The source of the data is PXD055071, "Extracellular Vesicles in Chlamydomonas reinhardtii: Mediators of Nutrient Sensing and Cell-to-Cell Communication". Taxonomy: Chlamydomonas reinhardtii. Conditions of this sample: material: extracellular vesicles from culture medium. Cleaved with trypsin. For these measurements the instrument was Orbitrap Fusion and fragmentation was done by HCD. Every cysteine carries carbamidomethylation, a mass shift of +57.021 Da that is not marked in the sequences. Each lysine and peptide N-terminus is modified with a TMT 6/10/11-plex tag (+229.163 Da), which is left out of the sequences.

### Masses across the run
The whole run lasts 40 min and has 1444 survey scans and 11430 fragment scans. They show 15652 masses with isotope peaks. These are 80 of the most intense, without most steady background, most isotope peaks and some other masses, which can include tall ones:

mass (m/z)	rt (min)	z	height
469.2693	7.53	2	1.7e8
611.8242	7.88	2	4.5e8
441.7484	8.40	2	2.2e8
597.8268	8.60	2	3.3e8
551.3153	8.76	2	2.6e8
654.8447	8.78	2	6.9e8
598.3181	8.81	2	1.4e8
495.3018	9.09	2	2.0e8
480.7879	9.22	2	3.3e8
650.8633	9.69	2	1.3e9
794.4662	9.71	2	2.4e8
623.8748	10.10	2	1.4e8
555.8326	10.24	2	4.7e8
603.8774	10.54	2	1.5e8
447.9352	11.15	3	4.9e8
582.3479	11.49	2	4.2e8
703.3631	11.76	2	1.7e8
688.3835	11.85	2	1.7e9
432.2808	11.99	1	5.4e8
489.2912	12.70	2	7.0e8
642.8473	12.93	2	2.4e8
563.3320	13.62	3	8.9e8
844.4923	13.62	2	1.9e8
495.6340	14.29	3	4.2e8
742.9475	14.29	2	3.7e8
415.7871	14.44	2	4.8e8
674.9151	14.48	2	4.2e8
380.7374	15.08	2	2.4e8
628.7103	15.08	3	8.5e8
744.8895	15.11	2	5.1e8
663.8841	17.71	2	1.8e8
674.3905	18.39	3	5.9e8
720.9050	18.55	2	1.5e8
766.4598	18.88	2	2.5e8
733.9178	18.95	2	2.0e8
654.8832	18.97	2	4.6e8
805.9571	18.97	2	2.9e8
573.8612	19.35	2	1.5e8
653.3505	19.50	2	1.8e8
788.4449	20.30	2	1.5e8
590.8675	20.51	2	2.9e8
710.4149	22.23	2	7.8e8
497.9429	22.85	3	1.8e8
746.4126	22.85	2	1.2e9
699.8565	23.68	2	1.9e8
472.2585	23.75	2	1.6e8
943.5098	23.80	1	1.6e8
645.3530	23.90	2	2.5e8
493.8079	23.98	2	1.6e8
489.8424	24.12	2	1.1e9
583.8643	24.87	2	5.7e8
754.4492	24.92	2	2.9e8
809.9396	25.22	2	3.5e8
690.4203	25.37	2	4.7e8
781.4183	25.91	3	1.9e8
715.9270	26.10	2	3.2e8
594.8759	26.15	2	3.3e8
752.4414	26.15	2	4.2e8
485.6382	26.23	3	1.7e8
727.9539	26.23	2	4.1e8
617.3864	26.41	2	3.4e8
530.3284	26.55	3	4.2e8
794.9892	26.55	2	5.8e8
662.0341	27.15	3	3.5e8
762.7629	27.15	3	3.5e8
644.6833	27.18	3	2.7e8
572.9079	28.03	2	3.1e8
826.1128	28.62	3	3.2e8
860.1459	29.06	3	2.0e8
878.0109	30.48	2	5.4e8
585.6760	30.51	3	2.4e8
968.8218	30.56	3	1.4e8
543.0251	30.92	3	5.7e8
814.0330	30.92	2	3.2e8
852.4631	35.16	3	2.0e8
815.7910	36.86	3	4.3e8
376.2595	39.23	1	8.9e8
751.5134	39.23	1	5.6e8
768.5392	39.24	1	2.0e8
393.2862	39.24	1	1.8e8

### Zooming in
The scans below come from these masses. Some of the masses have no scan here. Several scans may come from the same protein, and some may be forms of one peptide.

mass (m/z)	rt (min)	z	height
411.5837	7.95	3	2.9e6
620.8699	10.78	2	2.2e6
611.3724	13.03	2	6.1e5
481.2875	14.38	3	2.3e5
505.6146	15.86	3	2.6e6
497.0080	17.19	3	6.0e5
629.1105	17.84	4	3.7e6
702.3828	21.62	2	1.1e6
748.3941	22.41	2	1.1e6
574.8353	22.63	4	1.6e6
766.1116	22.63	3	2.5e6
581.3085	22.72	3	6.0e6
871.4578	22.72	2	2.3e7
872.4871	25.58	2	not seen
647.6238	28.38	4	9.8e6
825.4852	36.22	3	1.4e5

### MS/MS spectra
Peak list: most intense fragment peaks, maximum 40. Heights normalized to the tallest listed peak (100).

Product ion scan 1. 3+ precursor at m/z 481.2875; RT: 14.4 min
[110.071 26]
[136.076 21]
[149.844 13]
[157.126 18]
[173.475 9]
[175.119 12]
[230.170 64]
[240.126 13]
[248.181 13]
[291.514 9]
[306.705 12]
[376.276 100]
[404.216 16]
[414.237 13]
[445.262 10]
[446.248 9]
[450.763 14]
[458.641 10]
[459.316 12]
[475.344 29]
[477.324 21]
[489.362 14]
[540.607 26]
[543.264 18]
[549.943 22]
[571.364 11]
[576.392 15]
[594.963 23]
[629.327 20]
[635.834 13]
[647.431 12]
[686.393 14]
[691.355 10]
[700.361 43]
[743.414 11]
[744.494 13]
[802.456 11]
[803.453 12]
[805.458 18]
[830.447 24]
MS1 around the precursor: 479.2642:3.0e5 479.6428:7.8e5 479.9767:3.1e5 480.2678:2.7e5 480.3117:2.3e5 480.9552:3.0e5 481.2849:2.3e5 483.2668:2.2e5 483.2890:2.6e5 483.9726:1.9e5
Peak annotations:
110.071 immonium H
230.170 tag ion
306.705 y3^2
376.276 y1
475.344 y2
571.364 b3
686.393 b4
743.414 b5
802.456 a6
830.447 b6
Likeliest peptide: LIN(deam)DGSHVK
Confidence: highly likely
Protein: Uncharacterized protein (CHLRE_09g388200v5, A8IZK3)

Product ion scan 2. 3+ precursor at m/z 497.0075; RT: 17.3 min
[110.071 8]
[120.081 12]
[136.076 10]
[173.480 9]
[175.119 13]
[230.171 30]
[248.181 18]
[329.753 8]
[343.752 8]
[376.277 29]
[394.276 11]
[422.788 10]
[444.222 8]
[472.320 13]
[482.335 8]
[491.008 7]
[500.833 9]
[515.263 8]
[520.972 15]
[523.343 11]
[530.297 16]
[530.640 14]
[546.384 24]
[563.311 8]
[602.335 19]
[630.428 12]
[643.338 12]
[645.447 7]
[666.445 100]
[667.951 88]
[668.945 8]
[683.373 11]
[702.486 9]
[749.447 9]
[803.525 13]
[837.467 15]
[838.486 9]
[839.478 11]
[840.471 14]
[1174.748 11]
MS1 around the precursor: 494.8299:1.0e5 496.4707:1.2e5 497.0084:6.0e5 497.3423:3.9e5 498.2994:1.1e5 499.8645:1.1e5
Peak annotations:
230.171 tag ion
343.752 b2^2
376.277 y1
394.276 b3^2
422.788 b4^2
472.320 b5^2
491.008 precursor-H2O^3
500.833 b6^2
546.384 y3
645.447 y4
803.525 y6
Likeliest peptide: KVTGVGLK
Confidence: almost certain
Protein: Pherophorin domain-containing protein (CHLRE_17g717850v5, A0A2K3CQ34)

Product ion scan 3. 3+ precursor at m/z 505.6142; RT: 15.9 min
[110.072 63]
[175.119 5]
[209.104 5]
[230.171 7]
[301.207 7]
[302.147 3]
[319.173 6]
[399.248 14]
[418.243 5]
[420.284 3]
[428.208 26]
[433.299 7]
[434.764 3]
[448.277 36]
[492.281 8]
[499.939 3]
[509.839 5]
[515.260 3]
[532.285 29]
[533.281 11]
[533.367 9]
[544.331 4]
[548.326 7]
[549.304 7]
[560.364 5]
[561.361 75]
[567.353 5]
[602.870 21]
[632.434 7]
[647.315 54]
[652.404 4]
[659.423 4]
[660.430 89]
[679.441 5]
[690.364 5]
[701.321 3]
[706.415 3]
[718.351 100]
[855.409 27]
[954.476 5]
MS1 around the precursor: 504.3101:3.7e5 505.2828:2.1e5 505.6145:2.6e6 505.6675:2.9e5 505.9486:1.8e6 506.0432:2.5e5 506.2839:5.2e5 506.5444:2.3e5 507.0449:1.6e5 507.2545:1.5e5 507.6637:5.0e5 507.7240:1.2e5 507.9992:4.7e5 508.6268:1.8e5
Peak annotations:
110.072 immonium H
175.119 y1
209.104 HA internal
230.171 tag ion
301.207 b1
302.147 y3-NH3
319.173 y3
399.248 b5^2
418.243 y4
420.284 a2
428.208 y8^2
434.764 b6^2
448.277 b2
492.281 b7^2
499.939 precursor-NH3^3
515.260 y5-NH3
532.285 y5
533.367 a3
549.304 b8^2
561.361 b3
632.434 a4
647.315 y6
660.430 b4
701.321 y7-NH3
718.351 y7
855.409 y8
954.476 y9
Likeliest peptide: AFIVHADNVGSR
Confidence: almost certain
Protein: 60S acidic ribosomal protein P0 (CHLRE_12g520500v5, A8J5Z0)

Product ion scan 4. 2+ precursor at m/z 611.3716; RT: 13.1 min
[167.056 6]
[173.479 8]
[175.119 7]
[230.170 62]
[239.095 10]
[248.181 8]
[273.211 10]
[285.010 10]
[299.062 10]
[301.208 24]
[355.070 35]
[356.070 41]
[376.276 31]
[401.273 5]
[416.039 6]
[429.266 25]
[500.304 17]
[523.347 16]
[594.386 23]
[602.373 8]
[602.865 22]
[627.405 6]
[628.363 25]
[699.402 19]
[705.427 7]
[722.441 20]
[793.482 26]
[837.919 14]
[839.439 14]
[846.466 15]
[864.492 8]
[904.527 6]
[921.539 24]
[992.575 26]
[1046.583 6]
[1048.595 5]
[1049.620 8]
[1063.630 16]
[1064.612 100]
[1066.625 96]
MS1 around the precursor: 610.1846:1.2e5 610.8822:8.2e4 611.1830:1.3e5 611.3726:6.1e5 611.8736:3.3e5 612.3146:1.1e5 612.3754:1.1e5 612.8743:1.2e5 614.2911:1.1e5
Peak annotations:
230.170 tag ion
273.211 a1
301.208 b1
376.276 y1
401.273 a2
429.266 b2
500.304 b3
523.347 y2
594.386 y3
602.373 precursor-H2O^2
602.865 precursor-NH3^2
628.363 b4
699.402 b5
722.441 y4
793.482 y5
846.466 b6
921.539 y6
Likeliest peptide: AQAQAFK
Confidence: highly likely
Protein: EF-hand domain-containing protein (CHLRE_12g505250v5, A8IJV3)

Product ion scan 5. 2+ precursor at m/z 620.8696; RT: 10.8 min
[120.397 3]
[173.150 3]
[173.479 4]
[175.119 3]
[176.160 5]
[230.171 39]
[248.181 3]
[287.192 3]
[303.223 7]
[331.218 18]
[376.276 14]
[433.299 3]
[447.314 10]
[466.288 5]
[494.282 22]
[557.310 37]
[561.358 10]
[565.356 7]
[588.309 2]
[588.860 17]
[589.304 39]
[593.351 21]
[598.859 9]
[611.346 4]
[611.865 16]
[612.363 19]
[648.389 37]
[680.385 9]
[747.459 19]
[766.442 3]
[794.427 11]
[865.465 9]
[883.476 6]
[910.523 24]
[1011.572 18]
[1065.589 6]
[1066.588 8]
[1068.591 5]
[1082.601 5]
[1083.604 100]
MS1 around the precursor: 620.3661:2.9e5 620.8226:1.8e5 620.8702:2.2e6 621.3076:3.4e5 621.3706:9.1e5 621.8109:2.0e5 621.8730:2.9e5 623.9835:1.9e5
Peak annotations:
230.171 tag ion
303.223 a1
331.218 b1
376.276 y1
447.314 y2
466.288 a2
494.282 b2
561.358 y3
565.356 a3
593.351 b3
611.865 precursor-H2O^2
612.363 precursor-NH3^2
648.389 y4
680.385 b4
747.459 y5
794.427 b5
865.465 b6
910.523 y6
Likeliest peptide: TYVSNAK
Confidence: almost certain
Protein: Nucleolar complex protein 2 (CHLRE_09g391652v5, A0A2K3DE77)

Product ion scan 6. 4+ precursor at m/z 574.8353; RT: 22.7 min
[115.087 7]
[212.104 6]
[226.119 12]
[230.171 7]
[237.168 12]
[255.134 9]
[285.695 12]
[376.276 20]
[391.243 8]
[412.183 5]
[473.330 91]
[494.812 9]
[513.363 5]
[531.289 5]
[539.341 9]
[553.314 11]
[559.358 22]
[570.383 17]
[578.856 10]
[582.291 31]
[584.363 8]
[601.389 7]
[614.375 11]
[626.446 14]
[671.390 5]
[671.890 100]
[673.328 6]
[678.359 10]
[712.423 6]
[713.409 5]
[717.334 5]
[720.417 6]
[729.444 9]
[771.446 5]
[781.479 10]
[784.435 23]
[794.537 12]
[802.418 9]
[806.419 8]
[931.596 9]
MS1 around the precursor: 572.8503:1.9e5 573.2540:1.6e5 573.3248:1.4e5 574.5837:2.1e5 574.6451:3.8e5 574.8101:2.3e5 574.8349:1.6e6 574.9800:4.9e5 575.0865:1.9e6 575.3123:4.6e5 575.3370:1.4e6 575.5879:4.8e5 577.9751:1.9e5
Peak annotations:
226.119 PQ internal
230.171 tag ion
237.168 y2^2
376.276 y1
412.183 ADPQ internal
473.330 y2
494.812 b8^2
513.363 b3
578.856 b10^2
584.363 y3-NH3
601.389 y3
614.375 b11^2
626.446 b4
671.890 b12^2
712.423 y4-NH3
720.417 b13^2
729.444 y4
794.537 b6
931.596 b7
Likeliest peptide: LLGLPAHGPAADPQQQPK
Confidence: almost certain
Protein: Nucleolar complex protein 2 (CHLRE_09g391652v5, A0A2K3DE77)

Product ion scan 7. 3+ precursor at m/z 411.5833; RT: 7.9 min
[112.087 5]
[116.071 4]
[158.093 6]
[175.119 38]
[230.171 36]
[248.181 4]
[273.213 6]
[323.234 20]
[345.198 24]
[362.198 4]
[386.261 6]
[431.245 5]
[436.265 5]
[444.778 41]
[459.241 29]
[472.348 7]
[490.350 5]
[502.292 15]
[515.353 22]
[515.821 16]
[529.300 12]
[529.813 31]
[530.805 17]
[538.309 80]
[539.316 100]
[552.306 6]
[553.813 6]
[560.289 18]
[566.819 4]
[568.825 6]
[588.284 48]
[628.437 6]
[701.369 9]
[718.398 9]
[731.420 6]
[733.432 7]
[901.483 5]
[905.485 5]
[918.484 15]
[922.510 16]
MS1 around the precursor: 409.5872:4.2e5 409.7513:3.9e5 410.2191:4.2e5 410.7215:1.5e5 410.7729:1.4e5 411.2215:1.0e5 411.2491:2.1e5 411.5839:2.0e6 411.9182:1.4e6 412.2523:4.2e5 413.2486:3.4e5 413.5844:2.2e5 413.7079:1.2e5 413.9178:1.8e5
Peak annotations:
112.087 immonium R-NH3
158.093 y1-NH3
175.119 y1
230.171 tag ion
323.234 y3^2
345.198 b1
436.265 y6-NH3^2
444.778 y6^2
515.353 y2-NH3
529.813 b6^2
560.289 a4
588.284 b4
628.437 y3-NH3
701.369 b5
Likeliest peptide: DADGIKR
Confidence: about even
Protein: Uncharacterized protein (CHLRE_10g440600v5, A0A2K3DAG9), if the peptide is right

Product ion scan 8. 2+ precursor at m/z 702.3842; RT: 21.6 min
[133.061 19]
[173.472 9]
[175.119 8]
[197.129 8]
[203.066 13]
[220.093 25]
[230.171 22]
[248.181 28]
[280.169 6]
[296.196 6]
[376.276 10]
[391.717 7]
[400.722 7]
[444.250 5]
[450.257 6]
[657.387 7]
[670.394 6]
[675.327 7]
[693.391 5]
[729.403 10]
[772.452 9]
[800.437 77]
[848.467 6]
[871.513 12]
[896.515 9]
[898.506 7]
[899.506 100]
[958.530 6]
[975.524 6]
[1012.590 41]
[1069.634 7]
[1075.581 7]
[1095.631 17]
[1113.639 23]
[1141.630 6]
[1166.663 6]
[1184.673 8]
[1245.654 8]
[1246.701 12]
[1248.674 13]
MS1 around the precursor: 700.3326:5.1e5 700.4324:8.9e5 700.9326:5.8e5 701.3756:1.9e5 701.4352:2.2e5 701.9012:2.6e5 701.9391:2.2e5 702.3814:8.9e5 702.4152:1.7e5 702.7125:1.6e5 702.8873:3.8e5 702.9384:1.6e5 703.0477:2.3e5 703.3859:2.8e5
Peak annotations: nothing assigned
Likeliest peptide: unidentified

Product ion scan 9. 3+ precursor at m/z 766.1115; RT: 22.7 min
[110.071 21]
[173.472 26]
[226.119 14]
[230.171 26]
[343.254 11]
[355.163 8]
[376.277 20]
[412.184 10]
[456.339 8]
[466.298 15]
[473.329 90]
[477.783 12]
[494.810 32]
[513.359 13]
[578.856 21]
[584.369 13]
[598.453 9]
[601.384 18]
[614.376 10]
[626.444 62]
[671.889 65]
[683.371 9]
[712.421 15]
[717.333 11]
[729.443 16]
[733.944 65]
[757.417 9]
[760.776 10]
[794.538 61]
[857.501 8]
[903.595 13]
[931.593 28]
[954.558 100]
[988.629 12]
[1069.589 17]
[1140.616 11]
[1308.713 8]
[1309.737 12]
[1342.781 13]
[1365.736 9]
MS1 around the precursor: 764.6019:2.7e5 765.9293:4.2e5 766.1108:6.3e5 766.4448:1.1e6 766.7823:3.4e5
The same neutral mass as scan 6, in a different charge state and at about the same time. Recurring here: that scan's b8^2, b10^2, b11^2, b12^2, y1, y2, y3 and y4.
Peak annotations:
110.071 immonium H
226.119 PQ internal
230.171 tag ion
343.254 b1
355.163 PAAD internal
376.277 y1
412.184 ADPQ internal
456.339 b2
466.298 b7^2
473.329 y2
477.783 y6^2
494.810 b8^2
513.359 b3
578.856 b10^2
598.453 a4
601.384 y3
614.376 b11^2
626.444 b4
671.889 b12^2
683.371 y11^2
712.421 y4-NH3
729.443 y4
794.538 b6
857.501 y5
903.595 a7
931.593 b7
954.558 y6
1069.589 y7
1140.616 y8
1308.713 y10
1342.781 b12
1365.736 y11
Likeliest peptide: LLGLPAHGPAADPQQQPK
Confidence: almost certain
Protein: Nucleolar complex protein 2 (CHLRE_09g391652v5, A0A2K3DE77)

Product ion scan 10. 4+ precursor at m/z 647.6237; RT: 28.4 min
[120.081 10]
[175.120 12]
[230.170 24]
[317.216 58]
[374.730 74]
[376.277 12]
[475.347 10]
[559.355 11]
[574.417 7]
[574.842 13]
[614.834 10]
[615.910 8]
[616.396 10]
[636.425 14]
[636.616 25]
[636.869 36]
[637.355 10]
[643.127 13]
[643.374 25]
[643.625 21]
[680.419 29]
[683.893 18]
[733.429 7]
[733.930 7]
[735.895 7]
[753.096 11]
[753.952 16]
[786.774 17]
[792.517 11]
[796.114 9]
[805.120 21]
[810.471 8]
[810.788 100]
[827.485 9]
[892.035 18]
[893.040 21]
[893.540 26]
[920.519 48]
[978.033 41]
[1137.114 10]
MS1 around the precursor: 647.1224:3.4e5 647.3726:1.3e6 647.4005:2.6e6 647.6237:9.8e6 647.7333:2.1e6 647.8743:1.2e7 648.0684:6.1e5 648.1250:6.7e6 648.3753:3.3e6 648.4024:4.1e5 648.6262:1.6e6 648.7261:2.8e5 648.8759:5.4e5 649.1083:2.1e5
Peak annotations:
120.081 immonium F
175.120 y1
230.170 tag ion
317.216 y3^2
374.730 y4^2
559.355 b6^2
614.834 y8^2
616.396 y3-NH3
643.127 precursor-H2O^4
643.374 precursor-NH3^4
643.625 precursor-NH3^4 13C
680.419 b8^2
735.895 y10^2
753.096 y15^3
753.952 b9^2
805.120 b15^3
827.485 b10^2
920.519 b12^2
978.033 b13^2
Likeliest peptide: TTTINKLEFFADDTKR
Confidence: almost certain
Protein: Pherophorin domain-containing protein (CHLRE_17g717850v5, A0A2K3CQ34)

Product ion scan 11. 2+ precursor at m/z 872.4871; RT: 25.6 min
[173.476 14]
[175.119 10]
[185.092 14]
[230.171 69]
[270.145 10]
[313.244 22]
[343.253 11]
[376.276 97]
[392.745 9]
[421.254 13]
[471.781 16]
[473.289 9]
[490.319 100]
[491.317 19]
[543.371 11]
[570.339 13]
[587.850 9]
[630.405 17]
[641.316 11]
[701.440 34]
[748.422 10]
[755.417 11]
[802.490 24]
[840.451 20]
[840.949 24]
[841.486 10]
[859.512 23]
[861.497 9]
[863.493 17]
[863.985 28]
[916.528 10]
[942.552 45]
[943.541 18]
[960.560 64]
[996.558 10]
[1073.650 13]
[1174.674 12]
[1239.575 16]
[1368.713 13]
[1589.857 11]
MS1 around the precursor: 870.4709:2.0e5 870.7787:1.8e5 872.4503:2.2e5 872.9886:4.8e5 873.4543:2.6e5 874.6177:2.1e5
Peak annotations:
230.171 tag ion
343.253 b1
376.276 y1
473.289 y2-H2O
748.422 b4
755.417 y4
861.497 b5
863.493 precursor-H2O^2
863.985 precursor-NH3^2
996.558 y6
1368.713 b9
Likeliest peptide: LNQYLQTYDK
Confidence: almost certain
Protein: 60S acidic ribosomal protein P0 (CHLRE_12g520500v5, A8J5Z0)

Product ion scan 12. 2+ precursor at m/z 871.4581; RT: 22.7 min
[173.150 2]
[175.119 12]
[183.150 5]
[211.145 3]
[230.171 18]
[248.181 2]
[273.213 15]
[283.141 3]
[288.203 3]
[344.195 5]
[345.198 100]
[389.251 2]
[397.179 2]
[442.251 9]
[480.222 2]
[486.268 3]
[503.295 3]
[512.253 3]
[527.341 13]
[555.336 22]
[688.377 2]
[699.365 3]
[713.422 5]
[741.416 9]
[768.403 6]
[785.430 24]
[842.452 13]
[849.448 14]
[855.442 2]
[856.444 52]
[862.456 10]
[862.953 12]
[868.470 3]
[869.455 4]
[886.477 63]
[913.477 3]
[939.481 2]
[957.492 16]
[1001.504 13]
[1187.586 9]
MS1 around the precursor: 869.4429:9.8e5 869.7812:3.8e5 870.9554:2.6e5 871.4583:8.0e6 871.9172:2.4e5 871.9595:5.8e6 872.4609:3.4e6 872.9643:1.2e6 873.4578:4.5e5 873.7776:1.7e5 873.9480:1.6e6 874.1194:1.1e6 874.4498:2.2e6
Peak annotations:
175.119 y1
183.150 PI-CO internal
211.145 PI internal
230.171 tag ion
283.141 PGQ internal
288.203 y2
345.198 b1
389.251 y3
442.251 b2
486.268 y4-NH3
503.295 y4
512.253 PIWD internal
527.341 a3
555.336 b3
688.377 y6
699.365 y12^2
713.422 a4
741.416 b4
768.403 y7-NH3
785.430 y7
856.444 b5
862.456 precursor-H2O^2
862.953 precursor-NH3^2
868.470 y8-H2O
869.455 y8-NH3
886.477 y8
939.481 b6-H2O
957.492 b6
1001.504 y9
1187.586 y10
Likeliest peptide: DPIWDTPGQNTLR
Confidence: almost certain
Protein: Pherophorin domain-containing protein (CHLRE_17g717850v5, A0A2K3CQ34)

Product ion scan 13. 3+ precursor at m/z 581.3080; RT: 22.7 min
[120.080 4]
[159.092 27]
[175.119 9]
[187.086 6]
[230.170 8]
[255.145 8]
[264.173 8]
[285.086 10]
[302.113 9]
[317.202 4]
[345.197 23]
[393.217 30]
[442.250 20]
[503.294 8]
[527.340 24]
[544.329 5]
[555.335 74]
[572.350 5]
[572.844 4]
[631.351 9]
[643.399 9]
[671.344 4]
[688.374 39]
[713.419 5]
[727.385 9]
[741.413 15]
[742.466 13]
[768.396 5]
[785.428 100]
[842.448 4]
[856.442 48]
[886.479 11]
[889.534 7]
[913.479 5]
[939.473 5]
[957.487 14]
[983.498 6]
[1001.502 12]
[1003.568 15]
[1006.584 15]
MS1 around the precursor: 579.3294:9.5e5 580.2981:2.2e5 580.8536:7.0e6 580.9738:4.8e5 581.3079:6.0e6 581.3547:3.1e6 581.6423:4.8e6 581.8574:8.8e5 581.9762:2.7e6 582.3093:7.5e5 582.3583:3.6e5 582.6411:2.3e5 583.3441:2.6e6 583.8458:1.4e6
The same neutral mass as scan 12, at another charge and at about the same time. Recurring here: scan 12's b5, b6, y1, y4, y6, y7, y8 and y9.
Peak annotations:
159.092 immonium W
175.119 y1
230.170 tag ion
302.113 WD internal
317.202 a1
345.197 b1
393.217 y7^2
442.250 b2
503.294 y4
527.340 a3
555.335 b3
631.351 y5
671.344 y6-NH3
688.374 y6
713.419 a4
741.413 b4
768.396 y7-NH3
785.428 y7
856.442 b5
886.479 y8
939.473 b6-H2O
957.487 b6
983.498 y9-H2O
1001.502 y9
Likeliest peptide: DPIWDTPGQNTLR
Confidence: almost certain
Protein: Pherophorin domain-containing protein (CHLRE_17g717850v5, A0A2K3CQ34)
Another precursor seems to contribute: SNLVVFPR, charge 2, m/z 580.85; its peaks: b3 544.329, b4 643.399, b5 742.466, b6 889.534

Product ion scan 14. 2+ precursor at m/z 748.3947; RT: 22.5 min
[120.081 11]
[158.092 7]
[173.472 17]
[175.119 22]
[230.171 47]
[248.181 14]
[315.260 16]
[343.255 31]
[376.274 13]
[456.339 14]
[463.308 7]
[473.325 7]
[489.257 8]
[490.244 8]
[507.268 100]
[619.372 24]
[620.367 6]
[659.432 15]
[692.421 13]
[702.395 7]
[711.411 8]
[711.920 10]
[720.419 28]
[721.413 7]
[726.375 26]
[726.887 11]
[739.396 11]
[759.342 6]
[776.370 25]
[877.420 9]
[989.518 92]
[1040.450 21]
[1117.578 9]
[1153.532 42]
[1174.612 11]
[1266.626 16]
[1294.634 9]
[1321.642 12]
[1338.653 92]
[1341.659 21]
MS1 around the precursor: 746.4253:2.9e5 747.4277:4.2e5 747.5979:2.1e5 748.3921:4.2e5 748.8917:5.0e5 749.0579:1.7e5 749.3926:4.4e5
Peak annotations:
120.081 immonium F
158.092 y1-NH3
175.119 y1
230.171 tag ion
315.260 a1
343.255 b1
456.339 b2
489.257 y4-H2O
490.244 y4-NH3
507.268 y4
619.372 b3
692.421 a4
720.419 b4
739.396 precursor-H2O^2
759.342 y7-NH3
776.370 y7
877.420 y8
989.518 b7
1040.450 y9
1117.578 b8
1153.532 y10
Likeliest peptide: LLM(diox)TPGDQGFR
Confidence: highly likely
Protein: 40S ribosomal protein S6 (CHLRE_09g400650v5, A8J1G8)

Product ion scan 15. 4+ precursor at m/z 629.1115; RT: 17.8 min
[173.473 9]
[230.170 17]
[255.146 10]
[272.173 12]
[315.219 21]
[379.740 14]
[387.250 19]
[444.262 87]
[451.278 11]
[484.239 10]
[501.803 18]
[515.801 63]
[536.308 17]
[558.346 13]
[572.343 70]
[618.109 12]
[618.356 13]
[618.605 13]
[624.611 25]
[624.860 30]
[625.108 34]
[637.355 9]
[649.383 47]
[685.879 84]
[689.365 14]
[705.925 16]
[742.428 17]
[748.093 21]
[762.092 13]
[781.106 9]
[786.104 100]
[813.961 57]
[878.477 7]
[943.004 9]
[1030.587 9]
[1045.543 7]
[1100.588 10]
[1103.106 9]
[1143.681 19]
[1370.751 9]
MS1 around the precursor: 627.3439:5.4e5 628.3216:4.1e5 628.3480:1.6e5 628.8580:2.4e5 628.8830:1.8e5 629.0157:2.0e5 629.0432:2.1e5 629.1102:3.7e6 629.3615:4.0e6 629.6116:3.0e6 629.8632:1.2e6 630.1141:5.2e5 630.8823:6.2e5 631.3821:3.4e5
Peak annotations:
230.170 tag ion
255.146 y2-NH3
272.173 y2
315.219 y3^2
379.740 y4^2
387.250 b3^2
444.262 y5^2
451.278 b4^2
484.239 PGLTD internal
515.801 b5^2
572.343 b6^2
624.611 precursor-H2O^4
624.860 precursor-NH3^4
625.108 precursor-NH3^4 13C
637.355 y9^2
649.383 b8^2
685.879 y10^2
705.925 b9^2
742.428 y11^2
748.093 b14^3
813.961 b11^2
878.477 b12^2
943.004 b13^2
1030.587 b5
1143.681 b6
1370.751 y10
Likeliest peptide: KGEQELPGLTDEEKPR
Confidence: almost certain
Protein: 40S ribosomal protein S6 (CHLRE_09g400650v5, A8J1G8)

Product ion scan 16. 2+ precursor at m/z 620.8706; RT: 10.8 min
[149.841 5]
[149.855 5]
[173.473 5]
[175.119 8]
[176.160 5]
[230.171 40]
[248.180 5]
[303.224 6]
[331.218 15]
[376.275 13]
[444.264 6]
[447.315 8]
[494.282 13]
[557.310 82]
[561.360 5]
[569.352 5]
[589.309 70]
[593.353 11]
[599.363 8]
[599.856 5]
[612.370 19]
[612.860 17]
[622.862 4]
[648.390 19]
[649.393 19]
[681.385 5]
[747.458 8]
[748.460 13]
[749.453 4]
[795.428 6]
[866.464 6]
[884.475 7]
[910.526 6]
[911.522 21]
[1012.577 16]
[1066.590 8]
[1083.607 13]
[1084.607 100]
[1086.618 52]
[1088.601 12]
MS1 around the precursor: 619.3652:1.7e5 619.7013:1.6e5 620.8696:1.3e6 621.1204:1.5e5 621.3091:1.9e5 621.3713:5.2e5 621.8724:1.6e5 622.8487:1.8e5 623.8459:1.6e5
Same precursor as scan 5 and at about the same time. Recurring here: scan 5's b2, b3, y1, y2, y3, y4, y5 and y6.
Peak annotations:
230.171 tag ion
303.224 a1
331.218 b1
376.275 y1
447.315 y2
494.282 b2
561.360 y3
593.353 b3
648.390 y4
747.458 y5
910.526 y6
Likeliest peptide: TYVSNAK
Confidence: almost certain
Protein: Nucleolar complex protein 2 (CHLRE_09g391652v5, A0A2K3DE77)

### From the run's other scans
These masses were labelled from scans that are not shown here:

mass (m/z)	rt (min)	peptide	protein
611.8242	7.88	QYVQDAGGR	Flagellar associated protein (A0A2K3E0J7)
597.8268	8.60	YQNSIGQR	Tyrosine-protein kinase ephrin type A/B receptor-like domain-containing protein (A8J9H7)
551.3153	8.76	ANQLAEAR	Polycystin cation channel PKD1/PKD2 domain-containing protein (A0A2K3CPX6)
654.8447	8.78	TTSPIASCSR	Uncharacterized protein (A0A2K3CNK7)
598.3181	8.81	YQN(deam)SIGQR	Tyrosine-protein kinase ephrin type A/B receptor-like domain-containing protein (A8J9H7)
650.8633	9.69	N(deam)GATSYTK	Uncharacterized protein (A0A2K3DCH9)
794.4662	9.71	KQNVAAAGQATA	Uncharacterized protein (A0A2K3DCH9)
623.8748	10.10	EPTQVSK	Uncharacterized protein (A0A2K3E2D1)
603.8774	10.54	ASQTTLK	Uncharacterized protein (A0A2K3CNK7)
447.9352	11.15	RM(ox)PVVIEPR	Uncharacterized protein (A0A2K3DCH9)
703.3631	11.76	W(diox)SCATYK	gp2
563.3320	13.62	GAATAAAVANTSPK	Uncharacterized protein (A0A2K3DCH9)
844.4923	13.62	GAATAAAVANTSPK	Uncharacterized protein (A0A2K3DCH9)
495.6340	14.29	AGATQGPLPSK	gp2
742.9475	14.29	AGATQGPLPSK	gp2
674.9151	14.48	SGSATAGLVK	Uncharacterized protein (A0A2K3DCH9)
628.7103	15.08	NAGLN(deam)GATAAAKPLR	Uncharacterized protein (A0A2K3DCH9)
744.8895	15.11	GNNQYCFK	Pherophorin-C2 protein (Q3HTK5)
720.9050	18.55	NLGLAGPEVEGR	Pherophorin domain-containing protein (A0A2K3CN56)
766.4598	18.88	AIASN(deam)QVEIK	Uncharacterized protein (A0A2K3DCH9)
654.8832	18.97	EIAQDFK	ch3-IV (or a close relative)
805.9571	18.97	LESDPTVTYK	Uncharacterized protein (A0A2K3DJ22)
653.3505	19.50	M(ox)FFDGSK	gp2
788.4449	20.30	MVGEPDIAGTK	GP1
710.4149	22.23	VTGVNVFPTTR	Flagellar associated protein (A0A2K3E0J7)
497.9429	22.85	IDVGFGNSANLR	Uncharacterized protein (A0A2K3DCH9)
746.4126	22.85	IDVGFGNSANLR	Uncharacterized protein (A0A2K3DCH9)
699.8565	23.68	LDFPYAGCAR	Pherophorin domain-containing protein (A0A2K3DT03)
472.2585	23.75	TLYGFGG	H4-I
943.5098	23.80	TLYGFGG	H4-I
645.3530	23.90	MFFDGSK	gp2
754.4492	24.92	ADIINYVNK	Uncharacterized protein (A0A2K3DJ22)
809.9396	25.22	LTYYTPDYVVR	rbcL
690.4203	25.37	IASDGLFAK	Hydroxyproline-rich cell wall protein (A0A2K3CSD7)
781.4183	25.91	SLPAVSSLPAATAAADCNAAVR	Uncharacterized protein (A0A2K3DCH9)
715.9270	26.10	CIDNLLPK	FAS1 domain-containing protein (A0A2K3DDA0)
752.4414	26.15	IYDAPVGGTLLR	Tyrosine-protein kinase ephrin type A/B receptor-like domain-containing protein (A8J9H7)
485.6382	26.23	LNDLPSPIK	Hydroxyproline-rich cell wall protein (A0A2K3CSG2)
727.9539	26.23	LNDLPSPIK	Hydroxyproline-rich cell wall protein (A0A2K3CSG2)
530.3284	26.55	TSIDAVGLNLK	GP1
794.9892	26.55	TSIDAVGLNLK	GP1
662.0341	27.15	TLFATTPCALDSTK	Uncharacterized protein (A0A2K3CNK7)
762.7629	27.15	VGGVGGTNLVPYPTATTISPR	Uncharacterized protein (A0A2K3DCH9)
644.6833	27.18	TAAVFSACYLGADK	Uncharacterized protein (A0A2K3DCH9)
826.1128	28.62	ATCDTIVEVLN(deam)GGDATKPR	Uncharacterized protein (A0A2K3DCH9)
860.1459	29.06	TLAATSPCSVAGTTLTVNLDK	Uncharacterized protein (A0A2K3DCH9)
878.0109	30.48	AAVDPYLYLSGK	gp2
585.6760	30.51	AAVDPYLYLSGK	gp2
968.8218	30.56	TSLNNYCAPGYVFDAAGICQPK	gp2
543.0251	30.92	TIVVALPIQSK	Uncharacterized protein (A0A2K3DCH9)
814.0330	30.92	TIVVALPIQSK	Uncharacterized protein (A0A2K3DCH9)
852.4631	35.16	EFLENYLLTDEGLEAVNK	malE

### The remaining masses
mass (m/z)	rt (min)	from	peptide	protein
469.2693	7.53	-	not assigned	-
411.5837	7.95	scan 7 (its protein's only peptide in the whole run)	DADGIKR (only a guess)	Uncharacterized protein (A0A2K3DAG9), if the peptide is right (rests on one peptide)
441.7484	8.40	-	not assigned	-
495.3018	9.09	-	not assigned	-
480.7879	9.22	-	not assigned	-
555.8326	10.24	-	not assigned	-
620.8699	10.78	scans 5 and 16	TYVSNAK	Nucleolar complex protein 2 (A0A2K3DE77)
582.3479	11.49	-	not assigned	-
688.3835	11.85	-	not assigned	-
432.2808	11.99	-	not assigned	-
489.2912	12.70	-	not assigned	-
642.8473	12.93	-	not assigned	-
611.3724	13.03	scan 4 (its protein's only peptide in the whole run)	AQAQAFK	EF-hand domain-containing protein (A8IJV3) (rests on one peptide)
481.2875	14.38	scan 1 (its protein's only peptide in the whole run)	LIN(deam)DGSHVK	Uncharacterized protein (A8IZK3) (rests on one peptide)
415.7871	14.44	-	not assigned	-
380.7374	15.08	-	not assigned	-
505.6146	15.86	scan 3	AFIVHADNVGSR	60S acidic ribosomal protein P0 (A8J5Z0)
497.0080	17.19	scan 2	KVTGVGLK	Pherophorin domain-containing protein (A0A2K3CQ34)
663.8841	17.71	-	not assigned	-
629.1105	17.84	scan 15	KGEQELPGLTDEEKPR	40S ribosomal protein S6 (A8J1G8)
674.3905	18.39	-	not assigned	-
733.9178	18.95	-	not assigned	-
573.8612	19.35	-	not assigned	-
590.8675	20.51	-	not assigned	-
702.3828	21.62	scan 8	not assigned	-
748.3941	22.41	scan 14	LLM(diox)TPGDQGFR	40S ribosomal protein S6 (A8J1G8)
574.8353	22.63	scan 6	LLGLPAHGPAADPQQQPK	Nucleolar complex protein 2 (A0A2K3DE77)
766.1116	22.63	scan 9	LLGLPAHGPAADPQQQPK	Nucleolar complex protein 2 (A0A2K3DE77)
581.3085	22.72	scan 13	DPIWDTPGQNTLR	Pherophorin domain-containing protein (A0A2K3CQ34)
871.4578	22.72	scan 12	DPIWDTPGQNTLR	Pherophorin domain-containing protein (A0A2K3CQ34)
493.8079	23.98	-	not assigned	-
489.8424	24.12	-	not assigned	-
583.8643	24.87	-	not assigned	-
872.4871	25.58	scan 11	LNQYLQTYDK	60S acidic ribosomal protein P0 (A8J5Z0)
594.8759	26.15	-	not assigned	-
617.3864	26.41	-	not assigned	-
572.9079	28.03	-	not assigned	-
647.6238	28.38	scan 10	TTTINKLEFFADDTKR	Pherophorin domain-containing protein (A0A2K3CQ34)
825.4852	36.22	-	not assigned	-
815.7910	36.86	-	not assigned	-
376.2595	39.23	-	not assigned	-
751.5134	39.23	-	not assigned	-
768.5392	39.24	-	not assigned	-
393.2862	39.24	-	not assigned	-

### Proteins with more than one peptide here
- Scans 2, 10, 12 and 13: 3 peptides of Pherophorin domain-containing protein (CHLRE_17g717850v5, A0A2K3CQ34). These scans cover residues 497-512, 514-521 and 532-544 of its 603 residues.
- Scans 3 and 11: 2 peptides of 60S acidic ribosomal protein P0 (CHLRE_12g520500v5, A8J5Z0). These scans cover residues 18-39 of its 320 residues.
- Scans 5, 6, 9 and 16: 2 peptides of Nucleolar complex protein 2 (CHLRE_09g391652v5, A0A2K3DE77). These scans cover residues 367-384 and 499-505 of its 1044 residues.
- Scans 14 and 15: 2 peptides of 40S ribosomal protein S6 (CHLRE_09g400650v5, A8J1G8). These scans cover residues 75-85 and 118-133 of its 248 residues.